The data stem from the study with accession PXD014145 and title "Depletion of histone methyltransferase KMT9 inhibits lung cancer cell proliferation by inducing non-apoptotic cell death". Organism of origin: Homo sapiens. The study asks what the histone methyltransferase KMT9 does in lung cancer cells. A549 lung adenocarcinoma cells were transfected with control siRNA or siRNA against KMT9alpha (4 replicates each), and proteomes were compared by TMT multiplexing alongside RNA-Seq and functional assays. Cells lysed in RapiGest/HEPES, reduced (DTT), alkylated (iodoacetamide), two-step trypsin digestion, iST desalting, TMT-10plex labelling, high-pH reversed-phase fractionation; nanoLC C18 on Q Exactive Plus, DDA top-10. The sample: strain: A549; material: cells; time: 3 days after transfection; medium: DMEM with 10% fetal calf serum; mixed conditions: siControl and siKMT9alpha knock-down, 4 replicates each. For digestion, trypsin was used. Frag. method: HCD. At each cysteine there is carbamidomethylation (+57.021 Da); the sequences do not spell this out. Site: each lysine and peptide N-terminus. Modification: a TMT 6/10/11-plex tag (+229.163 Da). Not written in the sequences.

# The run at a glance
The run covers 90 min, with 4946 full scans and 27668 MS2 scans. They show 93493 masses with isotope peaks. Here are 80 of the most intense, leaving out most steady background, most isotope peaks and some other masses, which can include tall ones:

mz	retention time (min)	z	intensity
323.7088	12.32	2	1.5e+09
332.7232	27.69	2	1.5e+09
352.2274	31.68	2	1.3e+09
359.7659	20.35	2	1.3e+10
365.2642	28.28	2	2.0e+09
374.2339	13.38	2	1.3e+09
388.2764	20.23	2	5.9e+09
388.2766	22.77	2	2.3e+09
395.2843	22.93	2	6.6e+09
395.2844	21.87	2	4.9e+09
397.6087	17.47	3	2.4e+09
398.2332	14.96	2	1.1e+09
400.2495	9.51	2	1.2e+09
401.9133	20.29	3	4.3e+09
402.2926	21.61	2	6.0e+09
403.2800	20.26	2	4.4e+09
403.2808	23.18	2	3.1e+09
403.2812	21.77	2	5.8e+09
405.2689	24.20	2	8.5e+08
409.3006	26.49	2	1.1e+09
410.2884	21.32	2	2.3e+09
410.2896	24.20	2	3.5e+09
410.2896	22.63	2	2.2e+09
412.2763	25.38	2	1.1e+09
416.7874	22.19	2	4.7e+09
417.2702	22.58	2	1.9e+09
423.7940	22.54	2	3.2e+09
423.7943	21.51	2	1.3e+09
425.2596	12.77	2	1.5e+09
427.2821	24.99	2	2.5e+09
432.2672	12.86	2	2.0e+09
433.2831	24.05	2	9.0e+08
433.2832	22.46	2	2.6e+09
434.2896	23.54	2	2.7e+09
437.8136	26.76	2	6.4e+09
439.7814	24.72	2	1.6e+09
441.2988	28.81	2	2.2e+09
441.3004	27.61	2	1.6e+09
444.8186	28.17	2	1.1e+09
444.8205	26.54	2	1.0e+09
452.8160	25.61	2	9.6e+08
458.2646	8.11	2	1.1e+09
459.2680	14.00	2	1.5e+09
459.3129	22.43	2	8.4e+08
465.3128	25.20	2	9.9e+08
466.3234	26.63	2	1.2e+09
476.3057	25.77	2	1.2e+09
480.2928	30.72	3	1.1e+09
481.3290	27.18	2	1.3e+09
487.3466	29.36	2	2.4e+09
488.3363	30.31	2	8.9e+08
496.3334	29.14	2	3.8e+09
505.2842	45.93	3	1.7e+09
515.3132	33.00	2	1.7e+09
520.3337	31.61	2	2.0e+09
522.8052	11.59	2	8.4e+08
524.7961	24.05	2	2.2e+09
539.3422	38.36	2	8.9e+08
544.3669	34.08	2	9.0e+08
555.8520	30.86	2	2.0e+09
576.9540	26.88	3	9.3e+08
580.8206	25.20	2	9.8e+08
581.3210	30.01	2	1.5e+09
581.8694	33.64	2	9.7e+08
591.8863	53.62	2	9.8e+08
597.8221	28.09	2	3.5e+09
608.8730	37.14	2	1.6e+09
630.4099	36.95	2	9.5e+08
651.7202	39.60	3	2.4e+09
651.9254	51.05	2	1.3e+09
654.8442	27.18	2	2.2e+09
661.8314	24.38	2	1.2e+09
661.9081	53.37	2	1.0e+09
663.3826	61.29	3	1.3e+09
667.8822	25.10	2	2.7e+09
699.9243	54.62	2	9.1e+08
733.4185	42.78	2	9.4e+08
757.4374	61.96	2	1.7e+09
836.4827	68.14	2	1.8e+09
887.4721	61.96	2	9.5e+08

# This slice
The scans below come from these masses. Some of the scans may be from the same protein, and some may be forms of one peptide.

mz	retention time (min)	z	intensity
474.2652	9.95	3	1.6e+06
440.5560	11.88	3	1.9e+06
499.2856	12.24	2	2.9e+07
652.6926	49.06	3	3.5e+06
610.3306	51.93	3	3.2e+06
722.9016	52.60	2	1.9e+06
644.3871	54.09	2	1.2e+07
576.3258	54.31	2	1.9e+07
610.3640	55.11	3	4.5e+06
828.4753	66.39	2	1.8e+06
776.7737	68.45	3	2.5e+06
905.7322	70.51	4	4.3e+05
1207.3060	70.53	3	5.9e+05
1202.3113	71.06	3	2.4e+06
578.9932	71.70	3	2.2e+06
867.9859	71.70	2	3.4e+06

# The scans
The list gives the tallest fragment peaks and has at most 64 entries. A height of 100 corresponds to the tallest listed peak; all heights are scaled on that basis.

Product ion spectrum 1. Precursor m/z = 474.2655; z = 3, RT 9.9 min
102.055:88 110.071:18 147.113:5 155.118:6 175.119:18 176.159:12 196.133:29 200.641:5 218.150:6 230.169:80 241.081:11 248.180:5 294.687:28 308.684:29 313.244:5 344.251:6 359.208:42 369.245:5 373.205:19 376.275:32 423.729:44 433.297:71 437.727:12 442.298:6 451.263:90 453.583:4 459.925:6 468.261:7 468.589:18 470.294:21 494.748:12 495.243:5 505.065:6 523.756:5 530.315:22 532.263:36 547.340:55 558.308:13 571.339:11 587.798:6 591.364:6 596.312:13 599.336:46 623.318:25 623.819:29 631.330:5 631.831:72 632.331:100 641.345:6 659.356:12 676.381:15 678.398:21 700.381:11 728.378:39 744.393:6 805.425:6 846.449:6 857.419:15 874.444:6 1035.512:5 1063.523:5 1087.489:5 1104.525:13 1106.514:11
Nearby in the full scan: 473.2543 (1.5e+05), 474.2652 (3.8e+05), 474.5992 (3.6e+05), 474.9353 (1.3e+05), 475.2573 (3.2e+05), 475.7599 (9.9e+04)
Ion assignments: 376.275: y1 +K; 433.297: y2 +G; 547.340: y3 +N; 676.381: y4 +E; 805.425: y5 +E; 1035.512: y7 +TE; 308.684: b3++ +RTE; 373.205: b4++ +E; 874.444: b5 +E; 437.727: b5++; 494.748: b6++ +N; 530.315: y3-NH3; 659.356: y4-NH3; 470.294: b2-NH3; 599.336: b3-NH3; 728.378: b4-NH3; 857.419: b5-NH3; 846.449: a5; 468.261: p-H2O+++; 468.589: p-NH3+++; 102.055: immonium E; 230.169: intact tag
Putative peptide: RTEEENGK
Confidence: high
Not ruled out: none

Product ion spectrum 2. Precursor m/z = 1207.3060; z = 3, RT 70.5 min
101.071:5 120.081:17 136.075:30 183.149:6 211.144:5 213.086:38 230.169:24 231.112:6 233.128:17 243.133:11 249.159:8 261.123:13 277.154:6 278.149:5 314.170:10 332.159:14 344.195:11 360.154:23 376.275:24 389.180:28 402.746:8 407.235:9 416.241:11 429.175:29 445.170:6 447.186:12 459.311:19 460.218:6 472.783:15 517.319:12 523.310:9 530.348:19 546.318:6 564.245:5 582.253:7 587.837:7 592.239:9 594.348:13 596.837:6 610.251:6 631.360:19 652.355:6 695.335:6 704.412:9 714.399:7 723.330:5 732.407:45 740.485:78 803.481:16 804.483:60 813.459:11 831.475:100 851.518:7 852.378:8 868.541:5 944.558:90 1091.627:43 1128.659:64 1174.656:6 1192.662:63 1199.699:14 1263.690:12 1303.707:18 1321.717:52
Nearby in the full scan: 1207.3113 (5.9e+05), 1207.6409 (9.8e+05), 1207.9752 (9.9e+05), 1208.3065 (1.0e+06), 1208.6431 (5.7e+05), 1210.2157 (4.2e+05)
Ion assignments: 376.275: y1 +K; 523.310: y2 +M[Oxidation]; 594.348: y3 +A; 804.483: y5 +PL; 402.746: y5++; 596.837: y8++ +PYQ; 1263.690: y9 +A; 517.319: b3 +SSL; 631.360: b4 +N; 732.407: b5 +T; 831.475: b6 +V; 944.558: b7 +I; 1091.627: b8 +F; 1321.717: b10 +TE; 459.311: y2-CH4SO; 530.348: y3-CH4SO; 740.485: y5-CH4SO; 868.541: y6-CH4SO; 1128.659: y8-CH4SO; 1199.699: y9-CH4SO; 714.399: b5-H2O; 813.459: b6-H2O; 1174.656: b9-H2O; 1303.707: b10-H2O; 704.412: a5; 803.481: a6; 183.149: internal PL-CO; 211.144: internal PL; 213.086: internal PD; 233.128: internal PY-CO; 243.133: internal LE; 249.159: internal YL-CO; 261.123: internal PY; 277.154: internal YL; 314.170: internal LEA; 332.159: internal APY; 360.154: internal PDF; 389.180: internal PYQ; 447.186: internal PDFS; 460.218: internal APYQ; 610.251: internal PDFSY; 723.330: internal PDFSYL; 101.071: immonium Q; 120.081: immonium F; 136.075: immonium Y; 230.169: intact tag
Putative peptide: SSLNTVIFTEPDFSYLEALAPYQPLAM[Oxidation]K
Confidence: high
Not ruled out: none

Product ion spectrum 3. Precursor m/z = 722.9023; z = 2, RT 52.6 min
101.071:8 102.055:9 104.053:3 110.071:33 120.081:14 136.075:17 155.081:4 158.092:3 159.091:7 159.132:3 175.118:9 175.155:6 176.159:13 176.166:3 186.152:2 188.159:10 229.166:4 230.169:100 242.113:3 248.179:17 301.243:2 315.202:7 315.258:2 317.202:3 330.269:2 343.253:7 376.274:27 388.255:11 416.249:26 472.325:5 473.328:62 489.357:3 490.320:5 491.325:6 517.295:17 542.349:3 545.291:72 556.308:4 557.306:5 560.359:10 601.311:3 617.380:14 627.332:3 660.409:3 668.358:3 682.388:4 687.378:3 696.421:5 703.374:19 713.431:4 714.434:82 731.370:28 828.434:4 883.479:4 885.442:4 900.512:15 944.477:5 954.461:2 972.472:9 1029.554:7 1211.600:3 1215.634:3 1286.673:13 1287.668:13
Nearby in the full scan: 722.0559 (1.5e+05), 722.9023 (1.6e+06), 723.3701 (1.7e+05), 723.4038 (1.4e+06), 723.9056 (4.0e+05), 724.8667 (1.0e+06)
Ion assignments: 376.274: y1 +K; 473.328: y2 +P; 560.359: y3 +S; 617.380: y4 +G; 714.434: y5 +P; 900.512: y6 +W; 1029.554: y7 +E; 416.249: b1 +W; 545.291: b2 +E; 731.370: b3 +W; 885.442: b5 +PG; 972.472: b6 +S; 542.349: y3-H2O; 696.421: y5-H2O; 883.479: y6-NH3; 954.461: b6-H2O; 388.255: a1; 517.295: a2; 703.374: a3; 944.477: a6; 155.081: internal PG; 242.113: internal PGS; 102.055: immonium E; 159.091: immonium W; 230.169: intact tag
Putative peptide: WEWPGSPK
Confidence: high
Not ruled out: none

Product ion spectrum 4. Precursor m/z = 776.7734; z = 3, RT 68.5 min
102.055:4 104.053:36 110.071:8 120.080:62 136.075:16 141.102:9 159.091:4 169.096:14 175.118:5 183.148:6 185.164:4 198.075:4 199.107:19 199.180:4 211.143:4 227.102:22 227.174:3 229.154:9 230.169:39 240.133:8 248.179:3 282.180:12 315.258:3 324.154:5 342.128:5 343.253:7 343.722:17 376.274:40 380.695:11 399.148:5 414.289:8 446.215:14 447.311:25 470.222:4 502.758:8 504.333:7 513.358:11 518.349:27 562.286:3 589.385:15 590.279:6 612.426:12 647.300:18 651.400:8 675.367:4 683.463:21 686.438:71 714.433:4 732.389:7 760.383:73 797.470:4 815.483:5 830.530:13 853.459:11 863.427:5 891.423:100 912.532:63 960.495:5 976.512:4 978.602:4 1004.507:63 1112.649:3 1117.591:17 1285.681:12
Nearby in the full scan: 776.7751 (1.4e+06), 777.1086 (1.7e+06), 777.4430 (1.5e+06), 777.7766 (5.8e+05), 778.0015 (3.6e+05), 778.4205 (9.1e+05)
Ion assignments: 376.274: y1 +K; 447.311: y2 +A; 518.349: y3 +A; 589.385: y4 +A; 686.438: y5 +P; 343.722: y5++; 815.483: y6 +E; 912.532: y7 +P; 1112.649: y9 +SL; 590.279: b3 +ACE; 647.300: b4 +G; 760.383: b5 +L; 891.423: b6 +M; 1004.507: b7 +L; 1117.591: b8 +L; 797.470: y6-H2O; 1285.681: b10-H2O; 562.286: a3; 732.389: a5; 863.427: a6; 976.512: a7; 141.102: internal PA-CO; 169.096: internal PA; 183.148: internal LP-CO; 199.107: internal PE-CO; 199.180: internal LL-CO; 211.143: internal LP; 227.102: internal PE; 227.174: internal LL; 240.133: internal PAA; 324.154: internal PEP; 102.055: immonium E; 104.053: immonium M; 230.169: intact tag
Putative peptide: ACEGLMLLVSLPEPAAAK
Confidence: high
Not ruled out: none

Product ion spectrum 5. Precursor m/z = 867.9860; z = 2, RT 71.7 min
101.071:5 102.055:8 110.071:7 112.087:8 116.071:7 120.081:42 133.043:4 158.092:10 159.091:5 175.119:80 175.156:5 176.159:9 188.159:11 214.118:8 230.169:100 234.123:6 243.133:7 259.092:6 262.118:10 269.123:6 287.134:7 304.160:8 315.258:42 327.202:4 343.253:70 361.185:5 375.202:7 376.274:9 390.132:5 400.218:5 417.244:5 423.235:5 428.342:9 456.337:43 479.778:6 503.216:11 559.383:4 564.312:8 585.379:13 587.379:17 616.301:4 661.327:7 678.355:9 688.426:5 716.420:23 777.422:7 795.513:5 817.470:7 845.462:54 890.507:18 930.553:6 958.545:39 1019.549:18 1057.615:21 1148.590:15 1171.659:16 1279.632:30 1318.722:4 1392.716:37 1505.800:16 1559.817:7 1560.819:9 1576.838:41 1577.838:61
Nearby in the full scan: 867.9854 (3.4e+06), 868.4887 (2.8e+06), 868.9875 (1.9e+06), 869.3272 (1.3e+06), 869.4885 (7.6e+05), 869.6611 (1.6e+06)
Ion assignments: 175.119: y1 +R; 304.160: y2 +E; 417.244: y3 +I; 564.312: y4 +F; 678.355: y5 +N; 777.422: y6 +V; 890.507: y7 +L; 1019.549: y8 +E; 1148.590: y9 +E; 1279.632: y10 +M; 1392.716: y11 +L; 343.253: b1 +L; 456.337: b2 +L; 587.379: b3 +M; 716.420: b4 +E; 845.462: b5 +E; 958.545: b6 +L; 1057.615: b7 +V; 1171.659: b8 +N; 1318.722: b9 +F; 158.092: y1-NH3; 287.134: y2-NH3; 400.218: y3-NH3; 661.327: y5-NH3; 315.258: a1; 428.342: a2; 559.383: a3; 688.426: a4; 817.470: a5; 930.553: a6; 214.118: internal VN; 234.123: internal NF-CO; 243.133: internal EL; 259.092: internal EE; 262.118: internal NF; 327.202: internal LVN; 361.185: internal VNF; 375.202: internal NFI; 390.132: internal MEE; 503.216: internal LMEE; 102.055: immonium E; 112.087: immonium R-NH3; 120.081: immonium F; 230.169: intact tag
Putative peptide: LLMEELVNFIER
Confidence: high
Not ruled out: none

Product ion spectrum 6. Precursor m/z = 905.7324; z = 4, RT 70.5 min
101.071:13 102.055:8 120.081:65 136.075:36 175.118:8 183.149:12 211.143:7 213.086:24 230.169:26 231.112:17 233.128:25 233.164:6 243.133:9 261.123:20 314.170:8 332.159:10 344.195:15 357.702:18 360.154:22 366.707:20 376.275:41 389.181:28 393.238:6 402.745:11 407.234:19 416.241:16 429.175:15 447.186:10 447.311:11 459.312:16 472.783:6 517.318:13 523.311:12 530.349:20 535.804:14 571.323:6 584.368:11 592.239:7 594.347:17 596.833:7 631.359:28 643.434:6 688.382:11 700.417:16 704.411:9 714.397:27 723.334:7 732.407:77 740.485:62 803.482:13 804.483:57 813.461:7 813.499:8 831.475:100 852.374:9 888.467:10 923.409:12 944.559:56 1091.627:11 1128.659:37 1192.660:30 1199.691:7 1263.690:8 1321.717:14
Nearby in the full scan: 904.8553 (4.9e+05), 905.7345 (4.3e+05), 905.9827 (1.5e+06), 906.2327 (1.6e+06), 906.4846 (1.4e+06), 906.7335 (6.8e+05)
Same neutral mass as scan 2, in a different charge state and at about the same time. Recurring here: scan 2's b10, y1, y2, y3, y5, y5++, y8++ and y9.
Ion assignments: 376.275: y1 +K; 523.311: y2 +M[Oxidation]; 594.347: y3 +A; 804.483: y5 +PL; 402.745: y5++; 596.833: y8++ +PYQ; 1263.690: y9 +A; 517.318: b3 +SSL; 631.359: b4 +N; 732.407: b5 +T; 831.475: b6 +V; 944.559: b7 +I; 1091.627: b8 +F; 1321.717: b10 +TE; 459.312: y2-CH4SO; 530.349: y3-CH4SO; 643.434: y4-CH4SO; 740.485: y5-CH4SO; 1128.659: y8-CH4SO; 1199.691: y9-CH4SO; 714.397: b5-H2O; 813.461: b6-H2O; 704.411: a5; 803.482: a6; 183.149: internal PL-CO; 211.143: internal PL; 213.086: internal PD; 233.128: internal PY-CO; 243.133: internal LE; 261.123: internal PY; 314.170: internal LEA; 332.159: internal APY; 360.154: internal PDF; 389.181: internal PYQ; 447.186: internal PDFS; 723.334: internal PDFSYL; 101.071: immonium Q; 102.055: immonium E; 120.081: immonium F; 136.075: immonium Y; 230.169: intact tag
Putative peptide: SSLNTVIFTEPDFSYLEALAPYQPLAM[Oxidation]K
Confidence: high
Not ruled out: none

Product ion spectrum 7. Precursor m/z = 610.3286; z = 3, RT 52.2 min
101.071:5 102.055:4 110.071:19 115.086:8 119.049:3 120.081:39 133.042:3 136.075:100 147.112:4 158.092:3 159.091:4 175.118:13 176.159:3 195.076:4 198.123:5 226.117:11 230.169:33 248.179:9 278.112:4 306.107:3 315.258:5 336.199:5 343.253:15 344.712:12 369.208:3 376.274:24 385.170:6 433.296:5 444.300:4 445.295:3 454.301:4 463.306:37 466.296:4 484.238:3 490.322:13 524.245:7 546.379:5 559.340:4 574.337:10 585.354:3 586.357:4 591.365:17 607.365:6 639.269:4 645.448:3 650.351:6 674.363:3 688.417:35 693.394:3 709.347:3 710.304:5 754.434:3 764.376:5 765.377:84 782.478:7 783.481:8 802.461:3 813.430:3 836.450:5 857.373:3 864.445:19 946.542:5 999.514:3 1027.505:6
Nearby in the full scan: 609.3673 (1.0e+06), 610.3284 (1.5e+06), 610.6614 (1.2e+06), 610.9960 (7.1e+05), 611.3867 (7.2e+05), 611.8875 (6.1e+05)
Ion assignments: 376.274: y1 +K; 463.306: y2 +S; 591.365: y3 +Q; 688.417: y4 +P; 344.712: y4++; 802.461: y5 +N; 343.253: b1 +L; 490.322: b2 +F; 650.351: b3 +C; 765.377: b4 +D; 864.445: b5 +V; 1027.505: b6 +Y; 445.295: y2-H2O; 574.337: y3-NH3; 336.199: y4-NH3++; 315.258: a1; 836.450: a5; 999.514: a6; 198.123: internal PQ-CO; 226.117: internal PQ; 278.112: internal YN; 101.071: immonium Q; 120.081: immonium F; 133.042: immonium C(cam); 136.075: immonium Y; 230.169: intact tag
Putative peptide: LFCDVYNPQSK
Confidence: high
Not ruled out: none

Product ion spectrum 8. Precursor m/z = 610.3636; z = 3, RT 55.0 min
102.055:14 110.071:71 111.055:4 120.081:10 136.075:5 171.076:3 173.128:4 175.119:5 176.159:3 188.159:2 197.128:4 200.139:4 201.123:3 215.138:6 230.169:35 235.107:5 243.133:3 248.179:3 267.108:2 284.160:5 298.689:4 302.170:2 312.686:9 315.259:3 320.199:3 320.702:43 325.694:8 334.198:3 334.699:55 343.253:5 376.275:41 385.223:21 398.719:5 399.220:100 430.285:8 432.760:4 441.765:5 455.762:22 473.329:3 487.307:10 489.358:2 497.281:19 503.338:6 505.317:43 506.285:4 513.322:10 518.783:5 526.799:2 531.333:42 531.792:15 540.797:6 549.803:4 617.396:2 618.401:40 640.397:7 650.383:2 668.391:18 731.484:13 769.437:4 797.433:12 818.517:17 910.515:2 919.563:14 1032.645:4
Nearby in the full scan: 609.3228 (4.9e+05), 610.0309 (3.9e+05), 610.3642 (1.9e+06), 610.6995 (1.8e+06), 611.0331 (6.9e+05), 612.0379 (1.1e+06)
Ion assignments: 376.275: y1 +K; 505.317: y2 +E; 618.401: y3 +L; 731.484: y4 +L; 818.517: y5 +S; 919.563: y6 +T; 1032.645: y7 +L; 343.253: b1 +L; 430.285: b2 +S; 531.333: b3 +T; 668.391: b4 +H; 334.699: b4++; 797.433: b5 +E; 399.220: b5++; 910.515: b6 +L; 455.762: b6++; 506.285: b7++ +T; 549.803: b8++ +S; 487.307: y2-H2O; 513.322: b3-H2O; 650.383: b4-H2O; 325.694: b4-H2O++; 497.281: b7-H2O++; 540.797: b8-H2O++; 315.259: a1; 503.338: a3; 640.397: a4; 769.437: a5; 173.128: internal SL-CO; 197.128: internal LT-H2O; 201.123: internal SL; 215.138: internal LT; 243.133: internal EL; 267.108: internal HE; 284.160: internal LTS-H2O; 302.170: internal LTS; 102.055: immonium E; 110.071: immonium H; 230.169: intact tag
Putative peptide: LSTHELTSLLEK
Confidence: high
Not ruled out: none

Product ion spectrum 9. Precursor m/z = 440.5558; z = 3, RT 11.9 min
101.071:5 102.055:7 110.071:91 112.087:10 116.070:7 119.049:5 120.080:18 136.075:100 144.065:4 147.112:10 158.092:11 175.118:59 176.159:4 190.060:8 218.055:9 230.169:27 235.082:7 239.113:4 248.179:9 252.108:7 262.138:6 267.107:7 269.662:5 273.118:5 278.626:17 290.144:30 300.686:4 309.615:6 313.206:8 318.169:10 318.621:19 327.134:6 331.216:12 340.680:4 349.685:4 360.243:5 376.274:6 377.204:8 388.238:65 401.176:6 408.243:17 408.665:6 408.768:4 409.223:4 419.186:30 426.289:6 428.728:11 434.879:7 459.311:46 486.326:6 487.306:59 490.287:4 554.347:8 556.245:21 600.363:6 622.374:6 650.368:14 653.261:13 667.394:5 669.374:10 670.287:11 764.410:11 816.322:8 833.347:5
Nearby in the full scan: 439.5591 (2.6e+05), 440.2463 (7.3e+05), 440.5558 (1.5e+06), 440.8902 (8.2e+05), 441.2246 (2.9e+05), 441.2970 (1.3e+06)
Ion assignments: 175.118: y1 +R; 290.144: y2 +D; 419.186: y3 +E; 556.245: y4 +H; 278.626: y4++; 670.287: y5 +N; 833.347: y6 +Y; 331.216: b1 +T; 388.238: b2 +G; 487.306: b3 +V; 650.368: b4 +Y; 764.410: b5 +N; 158.092: y1-NH3; 273.118: y2-NH3; 401.176: y3-H2O; 653.261: y5-NH3; 327.134: y5-NH3++; 816.322: y6-NH3; 408.665: y6-NH3++; 360.243: a2; 459.311: a3; 622.374: a4; 434.879: p-NH3+++; 239.113: internal HE-CO; 252.108: internal NH; 267.107: internal HE; 102.055: immonium E; 110.071: immonium H; 112.087: immonium R-NH3; 136.075: immonium Y; 230.169: intact tag
Putative peptide: TGVYNHEDR
Confidence: high
Not ruled out: none

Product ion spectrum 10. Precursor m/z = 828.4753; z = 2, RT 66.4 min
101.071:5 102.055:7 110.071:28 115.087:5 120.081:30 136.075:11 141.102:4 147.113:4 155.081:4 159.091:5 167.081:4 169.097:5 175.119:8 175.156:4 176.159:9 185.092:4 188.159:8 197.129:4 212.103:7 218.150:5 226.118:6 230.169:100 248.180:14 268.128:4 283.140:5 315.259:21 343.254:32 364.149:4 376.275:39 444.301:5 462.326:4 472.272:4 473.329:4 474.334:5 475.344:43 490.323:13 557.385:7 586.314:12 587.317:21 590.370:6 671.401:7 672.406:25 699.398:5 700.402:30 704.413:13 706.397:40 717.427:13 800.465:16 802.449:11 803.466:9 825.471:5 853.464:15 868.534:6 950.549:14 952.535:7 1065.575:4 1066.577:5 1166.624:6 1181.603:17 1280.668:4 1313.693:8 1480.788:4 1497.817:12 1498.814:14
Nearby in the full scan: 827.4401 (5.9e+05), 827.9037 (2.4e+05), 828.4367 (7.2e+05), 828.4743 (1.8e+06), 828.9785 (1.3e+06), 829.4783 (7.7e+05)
Ion assignments: 376.275: y1 +K; 475.344: y2 +V; 590.370: y3 +D; 704.413: y4 +N; 950.549: y6 +FV; 1065.575: y7 +D; 1166.624: y8 +T; 1313.693: y9 +F; 343.254: b1 +L; 490.323: b2 +F; 706.397: b4 +TD; 853.464: b5 +F; 952.535: b6 +V; 1066.577: b7 +N; 1181.603: b8 +D; 1280.668: b9 +V; 315.259: a1; 462.326: a2; 825.471: a5; 364.149: internal FTD; 120.081: immonium F; 230.169: intact tag
Putative peptide: LFTDFVNDVK
Confidence: high
Not ruled out: none

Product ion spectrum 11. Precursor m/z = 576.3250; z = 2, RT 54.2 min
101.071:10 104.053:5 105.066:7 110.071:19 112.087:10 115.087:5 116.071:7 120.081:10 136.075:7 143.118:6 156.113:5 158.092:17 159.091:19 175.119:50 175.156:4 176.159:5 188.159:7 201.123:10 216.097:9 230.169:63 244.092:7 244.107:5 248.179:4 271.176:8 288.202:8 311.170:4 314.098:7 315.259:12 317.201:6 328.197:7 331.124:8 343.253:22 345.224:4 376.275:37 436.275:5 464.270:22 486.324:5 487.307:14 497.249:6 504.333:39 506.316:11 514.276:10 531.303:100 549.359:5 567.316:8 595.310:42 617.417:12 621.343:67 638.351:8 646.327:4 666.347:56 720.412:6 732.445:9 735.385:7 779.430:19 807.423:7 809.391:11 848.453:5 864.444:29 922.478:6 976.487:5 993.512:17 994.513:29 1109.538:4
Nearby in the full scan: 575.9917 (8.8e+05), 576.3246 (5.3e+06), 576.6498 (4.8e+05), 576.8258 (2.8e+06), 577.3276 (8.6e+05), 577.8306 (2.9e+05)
Ion assignments: 175.119: y1 +R; 288.202: y2 +L; 345.224: y3 +G; 531.303: y4 +W; 646.327: y5 +D; 809.391: y6 +Y; 343.253: b1 +L; 506.316: b2 +Y; 621.343: b3 +D; 807.423: b4 +W; 864.444: b5 +G; 158.092: y1-NH3; 271.176: y2-NH3; 328.197: y3-NH3; 514.276: y4-NH3; 315.259: a1; 567.316: p-H2O++; 244.107: internal WG; 112.087: immonium R-NH3; 136.075: immonium Y; 159.091: immonium W; 230.169: intact tag
Putative peptide: LYDWGLR
Confidence: high
Not ruled out: none
Probable second peptide in the scan: SFMALSQDIQK/3 at m/z 575.99, with 376.275: y1; 464.270: b2; 504.333: y2; 595.310: b3; 617.417: y3; 666.347: b4; 732.445: y4; 779.430: b5

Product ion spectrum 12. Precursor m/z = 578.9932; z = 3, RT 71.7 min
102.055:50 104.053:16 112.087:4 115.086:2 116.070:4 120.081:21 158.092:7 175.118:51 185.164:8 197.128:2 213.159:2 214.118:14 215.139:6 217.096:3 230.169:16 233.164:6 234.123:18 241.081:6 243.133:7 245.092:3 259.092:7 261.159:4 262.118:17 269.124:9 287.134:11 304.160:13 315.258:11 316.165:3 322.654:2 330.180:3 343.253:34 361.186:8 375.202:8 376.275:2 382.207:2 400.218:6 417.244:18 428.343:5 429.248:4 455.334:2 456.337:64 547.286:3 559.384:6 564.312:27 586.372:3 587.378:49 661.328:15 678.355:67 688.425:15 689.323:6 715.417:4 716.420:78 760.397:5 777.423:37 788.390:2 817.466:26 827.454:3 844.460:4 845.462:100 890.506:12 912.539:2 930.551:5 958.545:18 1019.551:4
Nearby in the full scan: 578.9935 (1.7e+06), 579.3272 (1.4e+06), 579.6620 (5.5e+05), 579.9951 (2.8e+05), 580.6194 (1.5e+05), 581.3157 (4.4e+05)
Same neutral mass as scan 5, in a different charge state and at about the same time. Shared peaks include that scan's y1, y2, y3, y4, y5, y6, y7 and y8.
Ion assignments: 175.118: y1 +R; 304.160: y2 +E; 417.244: y3 +I; 564.312: y4 +F; 678.355: y5 +N; 777.423: y6 +V; 890.506: y7 +L; 1019.551: y8 +E; 343.253: b1 +L; 456.337: b2 +L; 587.378: b3 +M; 716.420: b4 +E; 845.462: b5 +E; 958.545: b6 +L; 158.092: y1-NH3; 287.134: y2-NH3; 400.218: y3-NH3; 547.286: y4-NH3; 661.328: y5-NH3; 760.397: y6-NH3; 827.454: b5-H2O; 315.258: a1; 428.343: a2; 559.384: a3; 688.425: a4; 817.466: a5; 930.551: a6; 185.164: internal LV-CO; 213.159: internal LV; 214.118: internal VN; 215.139: internal EL-CO; 233.164: internal FI-CO; 234.123: internal NF-CO; 241.081: internal EE-H2O; 243.133: internal EL; 259.092: internal EE; 261.159: internal FI; 262.118: internal NF; 361.186: internal VNF; 375.202: internal NFI; 102.055: immonium E; 104.053: immonium M; 112.087: immonium R-NH3; 120.081: immonium F; 230.169: intact tag
Putative peptide: LLMEELVNFIER
Confidence: high
Not ruled out: none

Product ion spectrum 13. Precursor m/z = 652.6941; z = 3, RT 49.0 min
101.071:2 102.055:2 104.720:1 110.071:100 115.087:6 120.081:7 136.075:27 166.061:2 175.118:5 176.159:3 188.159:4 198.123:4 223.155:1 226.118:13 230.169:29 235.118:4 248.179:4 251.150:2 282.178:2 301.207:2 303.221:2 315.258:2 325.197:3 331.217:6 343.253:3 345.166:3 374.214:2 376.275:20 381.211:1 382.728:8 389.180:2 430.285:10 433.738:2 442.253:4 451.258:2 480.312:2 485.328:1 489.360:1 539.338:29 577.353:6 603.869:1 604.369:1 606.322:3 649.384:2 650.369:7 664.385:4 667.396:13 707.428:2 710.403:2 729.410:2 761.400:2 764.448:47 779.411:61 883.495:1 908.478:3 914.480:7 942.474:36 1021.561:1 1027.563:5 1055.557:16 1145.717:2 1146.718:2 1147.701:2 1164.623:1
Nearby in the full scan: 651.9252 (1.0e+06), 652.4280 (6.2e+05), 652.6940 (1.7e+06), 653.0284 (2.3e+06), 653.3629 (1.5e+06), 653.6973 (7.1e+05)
Ion assignments: 376.275: y1 +K; 539.338: y2 +Y; 667.396: y3 +Q; 764.448: y4 +P; 382.728: y4++; 451.258: y5++ +H; 331.217: b1 +T; 430.285: b2 +V; 577.353: b3 +F; 664.385: b4 +S; 779.411: b5 +D; 942.474: b6 +Y; 1055.557: b7 +L; 649.384: y3-H2O; 650.369: y3-NH3; 374.214: y4-NH3++; 761.400: b5-H2O; 303.221: a1; 914.480: a6; 1027.563: a7; 198.123: internal PQ-CO; 223.155: internal LH-CO; 226.118: internal PQ; 235.118: internal HP; 251.150: internal LH; 389.180: internal PQY; 101.071: immonium Q; 110.071: immonium H; 120.081: immonium F; 136.075: immonium Y; 230.169: intact tag
Putative peptide: TVFSDYLHPQYK
Confidence: high
Not ruled out: none

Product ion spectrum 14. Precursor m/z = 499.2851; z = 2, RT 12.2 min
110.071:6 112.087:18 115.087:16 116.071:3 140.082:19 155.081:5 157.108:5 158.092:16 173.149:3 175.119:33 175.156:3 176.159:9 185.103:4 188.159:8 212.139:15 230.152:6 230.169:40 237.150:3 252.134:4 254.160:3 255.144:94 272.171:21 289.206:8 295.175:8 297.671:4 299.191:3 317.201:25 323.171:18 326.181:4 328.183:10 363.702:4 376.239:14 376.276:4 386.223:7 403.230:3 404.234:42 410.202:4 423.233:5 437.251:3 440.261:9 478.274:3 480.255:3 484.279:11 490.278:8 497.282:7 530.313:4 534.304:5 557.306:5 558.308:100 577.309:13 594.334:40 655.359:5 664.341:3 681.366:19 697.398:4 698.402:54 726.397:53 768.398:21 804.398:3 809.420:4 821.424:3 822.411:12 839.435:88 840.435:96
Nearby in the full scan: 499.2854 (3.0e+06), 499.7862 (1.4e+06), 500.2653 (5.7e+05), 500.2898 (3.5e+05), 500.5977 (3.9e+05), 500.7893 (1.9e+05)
Ion assignments: 175.119: y1 +R; 272.171: y2 +P; 440.261: y4 +PA; 497.282: y5 +G; 594.334: y6 +P; 297.671: y6++; 681.366: y7 +S; 317.201: b1 +S; 404.234: b2 +S; 558.308: b4 +PG; 655.359: b5 +P; 726.397: b6 +A; 157.108: y1-H2O; 158.092: y1-NH3; 254.160: y2-H2O; 255.144: y2-NH3; 326.181: y3-NH3; 423.233: y4-NH3; 480.255: y5-NH3; 577.309: y6-NH3; 664.341: y7-NH3; 386.223: b2-H2O; 289.206: a1; 376.239: a2; 530.313: a4; 698.402: a6; 490.278: p-H2O++; 155.081: internal PG; 252.134: internal PGP; 323.171: internal PGPA; 112.087: immonium R-NH3; 230.169: intact tag
Putative peptide: SSPGPAPR
Confidence: high
Not ruled out: none

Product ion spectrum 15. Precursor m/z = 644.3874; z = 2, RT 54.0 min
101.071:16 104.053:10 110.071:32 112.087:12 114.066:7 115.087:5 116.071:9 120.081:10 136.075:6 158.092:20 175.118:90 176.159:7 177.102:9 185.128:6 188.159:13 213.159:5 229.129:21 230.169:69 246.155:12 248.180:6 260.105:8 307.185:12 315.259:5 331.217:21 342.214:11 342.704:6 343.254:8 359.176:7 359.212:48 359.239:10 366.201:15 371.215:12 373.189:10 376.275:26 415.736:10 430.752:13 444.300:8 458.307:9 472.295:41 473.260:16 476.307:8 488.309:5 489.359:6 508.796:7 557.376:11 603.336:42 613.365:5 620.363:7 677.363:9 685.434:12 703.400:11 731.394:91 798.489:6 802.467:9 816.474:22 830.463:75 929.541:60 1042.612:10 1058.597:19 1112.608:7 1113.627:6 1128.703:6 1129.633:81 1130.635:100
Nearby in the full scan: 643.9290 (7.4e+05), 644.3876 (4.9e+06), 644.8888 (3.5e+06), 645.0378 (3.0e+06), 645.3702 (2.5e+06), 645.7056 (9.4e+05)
Ion assignments: 175.118: y1 +R; 246.155: y2 +A; 359.239: y3 +L; 458.307: y4 +V; 557.376: y5 +V; 685.434: y6 +Q; 816.474: y7 +M; 359.212: b1 +E; 472.295: b2 +L; 603.336: b3 +M; 731.394: b4 +Q; 830.463: b5 +V; 1042.612: b7 +VL; 158.092: y1-NH3; 229.129: y2-NH3; 342.214: y3-NH3; 331.217: a1; 444.300: a2; 703.400: a4; 802.467: a5; 185.128: internal LA; 213.159: internal VL; 260.105: internal MQ; 359.176: internal MQV; 373.189: internal LMQ; 101.071: immonium Q; 104.053: immonium M; 112.087: immonium R-NH3; 230.169: intact tag
Putative peptide: ELMQVVLAR
Confidence: high
Not ruled out: none

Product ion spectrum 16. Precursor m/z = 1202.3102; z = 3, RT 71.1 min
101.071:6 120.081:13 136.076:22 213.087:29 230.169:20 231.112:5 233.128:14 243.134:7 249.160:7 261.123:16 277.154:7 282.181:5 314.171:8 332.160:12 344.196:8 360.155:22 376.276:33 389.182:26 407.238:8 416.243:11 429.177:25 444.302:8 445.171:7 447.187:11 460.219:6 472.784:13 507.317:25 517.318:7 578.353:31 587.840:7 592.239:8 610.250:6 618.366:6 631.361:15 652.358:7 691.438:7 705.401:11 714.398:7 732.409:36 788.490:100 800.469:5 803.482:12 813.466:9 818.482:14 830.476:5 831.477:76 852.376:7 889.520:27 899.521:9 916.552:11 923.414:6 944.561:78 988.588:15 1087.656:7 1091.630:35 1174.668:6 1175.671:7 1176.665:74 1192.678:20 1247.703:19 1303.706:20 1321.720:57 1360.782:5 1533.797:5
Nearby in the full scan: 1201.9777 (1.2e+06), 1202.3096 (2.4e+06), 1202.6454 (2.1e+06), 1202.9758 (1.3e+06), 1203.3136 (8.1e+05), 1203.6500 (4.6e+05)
Ion assignments: 376.276: y1 +K; 507.317: y2 +M; 578.353: y3 +A; 691.438: y4 +L; 788.490: y5 +P; 916.552: y6 +Q; 1176.665: y8 +PY; 1247.703: y9 +A; 1360.782: y10 +L; 517.318: b3 +SSL; 631.361: b4 +N; 732.409: b5 +T; 831.477: b6 +V; 944.561: b7 +I; 1091.630: b8 +F; 1192.678: b9 +T; 1321.720: b10 +E; 1533.797: b12 +PD; 899.521: y6-NH3; 714.398: b5-H2O; 813.466: b6-H2O; 1174.668: b9-H2O; 1303.706: b10-H2O; 803.482: a6; 213.087: internal PD; 233.128: internal PY-CO; 243.134: internal LE; 249.160: internal YL-CO; 261.123: internal PY; 277.154: internal YL; 282.181: internal LAP; 314.171: internal LEA; 332.160: internal APY; 360.155: internal PDF; 389.182: internal PYQ; 447.187: internal PDFS; 460.219: internal APYQ; 610.250: internal PDFSY; 101.071: immonium Q; 120.081: immonium F; 136.076: immonium Y; 230.169: intact tag; 1175.671: b9-H2O isotope
Putative peptide: SSLNTVIFTEPDFSYLEALAPYQPLAMK picked at isotope +1
Confidence: high
Not ruled out: none

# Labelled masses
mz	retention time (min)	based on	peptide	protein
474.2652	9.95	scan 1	RTEEENGK	PDXDC1 (or a close relative)
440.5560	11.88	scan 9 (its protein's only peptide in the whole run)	TGVYNHEDR	CEP120 (rests on one peptide)
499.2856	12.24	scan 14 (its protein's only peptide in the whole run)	SSPGPAPR	TMEM245 (rests on one peptide)
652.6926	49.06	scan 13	TVFSDYLHPQYK	CCPG1
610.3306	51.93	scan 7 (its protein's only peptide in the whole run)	LFCDVYNPQSK	CXXC1 (rests on one peptide)
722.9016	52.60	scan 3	WEWPGSPK	FHIP2A
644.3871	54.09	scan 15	ELMQVVLAR	AP1S1
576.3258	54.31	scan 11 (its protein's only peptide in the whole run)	LYDWGLR	APOO (rests on one peptide)
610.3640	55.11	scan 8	LSTHELTSLLEK	MPRIP (or a close relative)
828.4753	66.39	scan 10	LFTDFVNDVK	CCPG1
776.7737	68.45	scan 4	ACEGLMLLVSLPEPAAAK	FHIP2A
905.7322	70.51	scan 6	SSLNTVIFTEPDFSYLEALAPYQPLAM[Oxidation]K	INTS9
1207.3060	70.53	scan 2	SSLNTVIFTEPDFSYLEALAPYQPLAM[Oxidation]K	INTS9
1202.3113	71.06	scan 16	SSLNTVIFTEPDFSYLEALAPYQPLAMK picked at isotope +1	INTS9
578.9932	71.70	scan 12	LLMEELVNFIER	INTS9
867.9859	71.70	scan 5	LLMEELVNFIER	INTS9

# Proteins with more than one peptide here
- Scans 2, 5, 6, 12 and 16: 2 peptides of Integrator complex subunit 9 (INTS9, Q9NV88). These scans cover residues 135-146 and 415-442 of its 658 residues.
- Scans 3 and 4: 2 peptides of FHF complex subunit HOOK interacting protein 2A (FHIP2A, Q5W0V3). These scans cover residues 280-297 and 612-619 of its 765 residues.
- Scans 10 and 13: 2 peptides of Cell cycle progression protein 1 (CCPG1, Q9ULG6). These scans cover residues 564-575 and 696-705 of its 757 residues.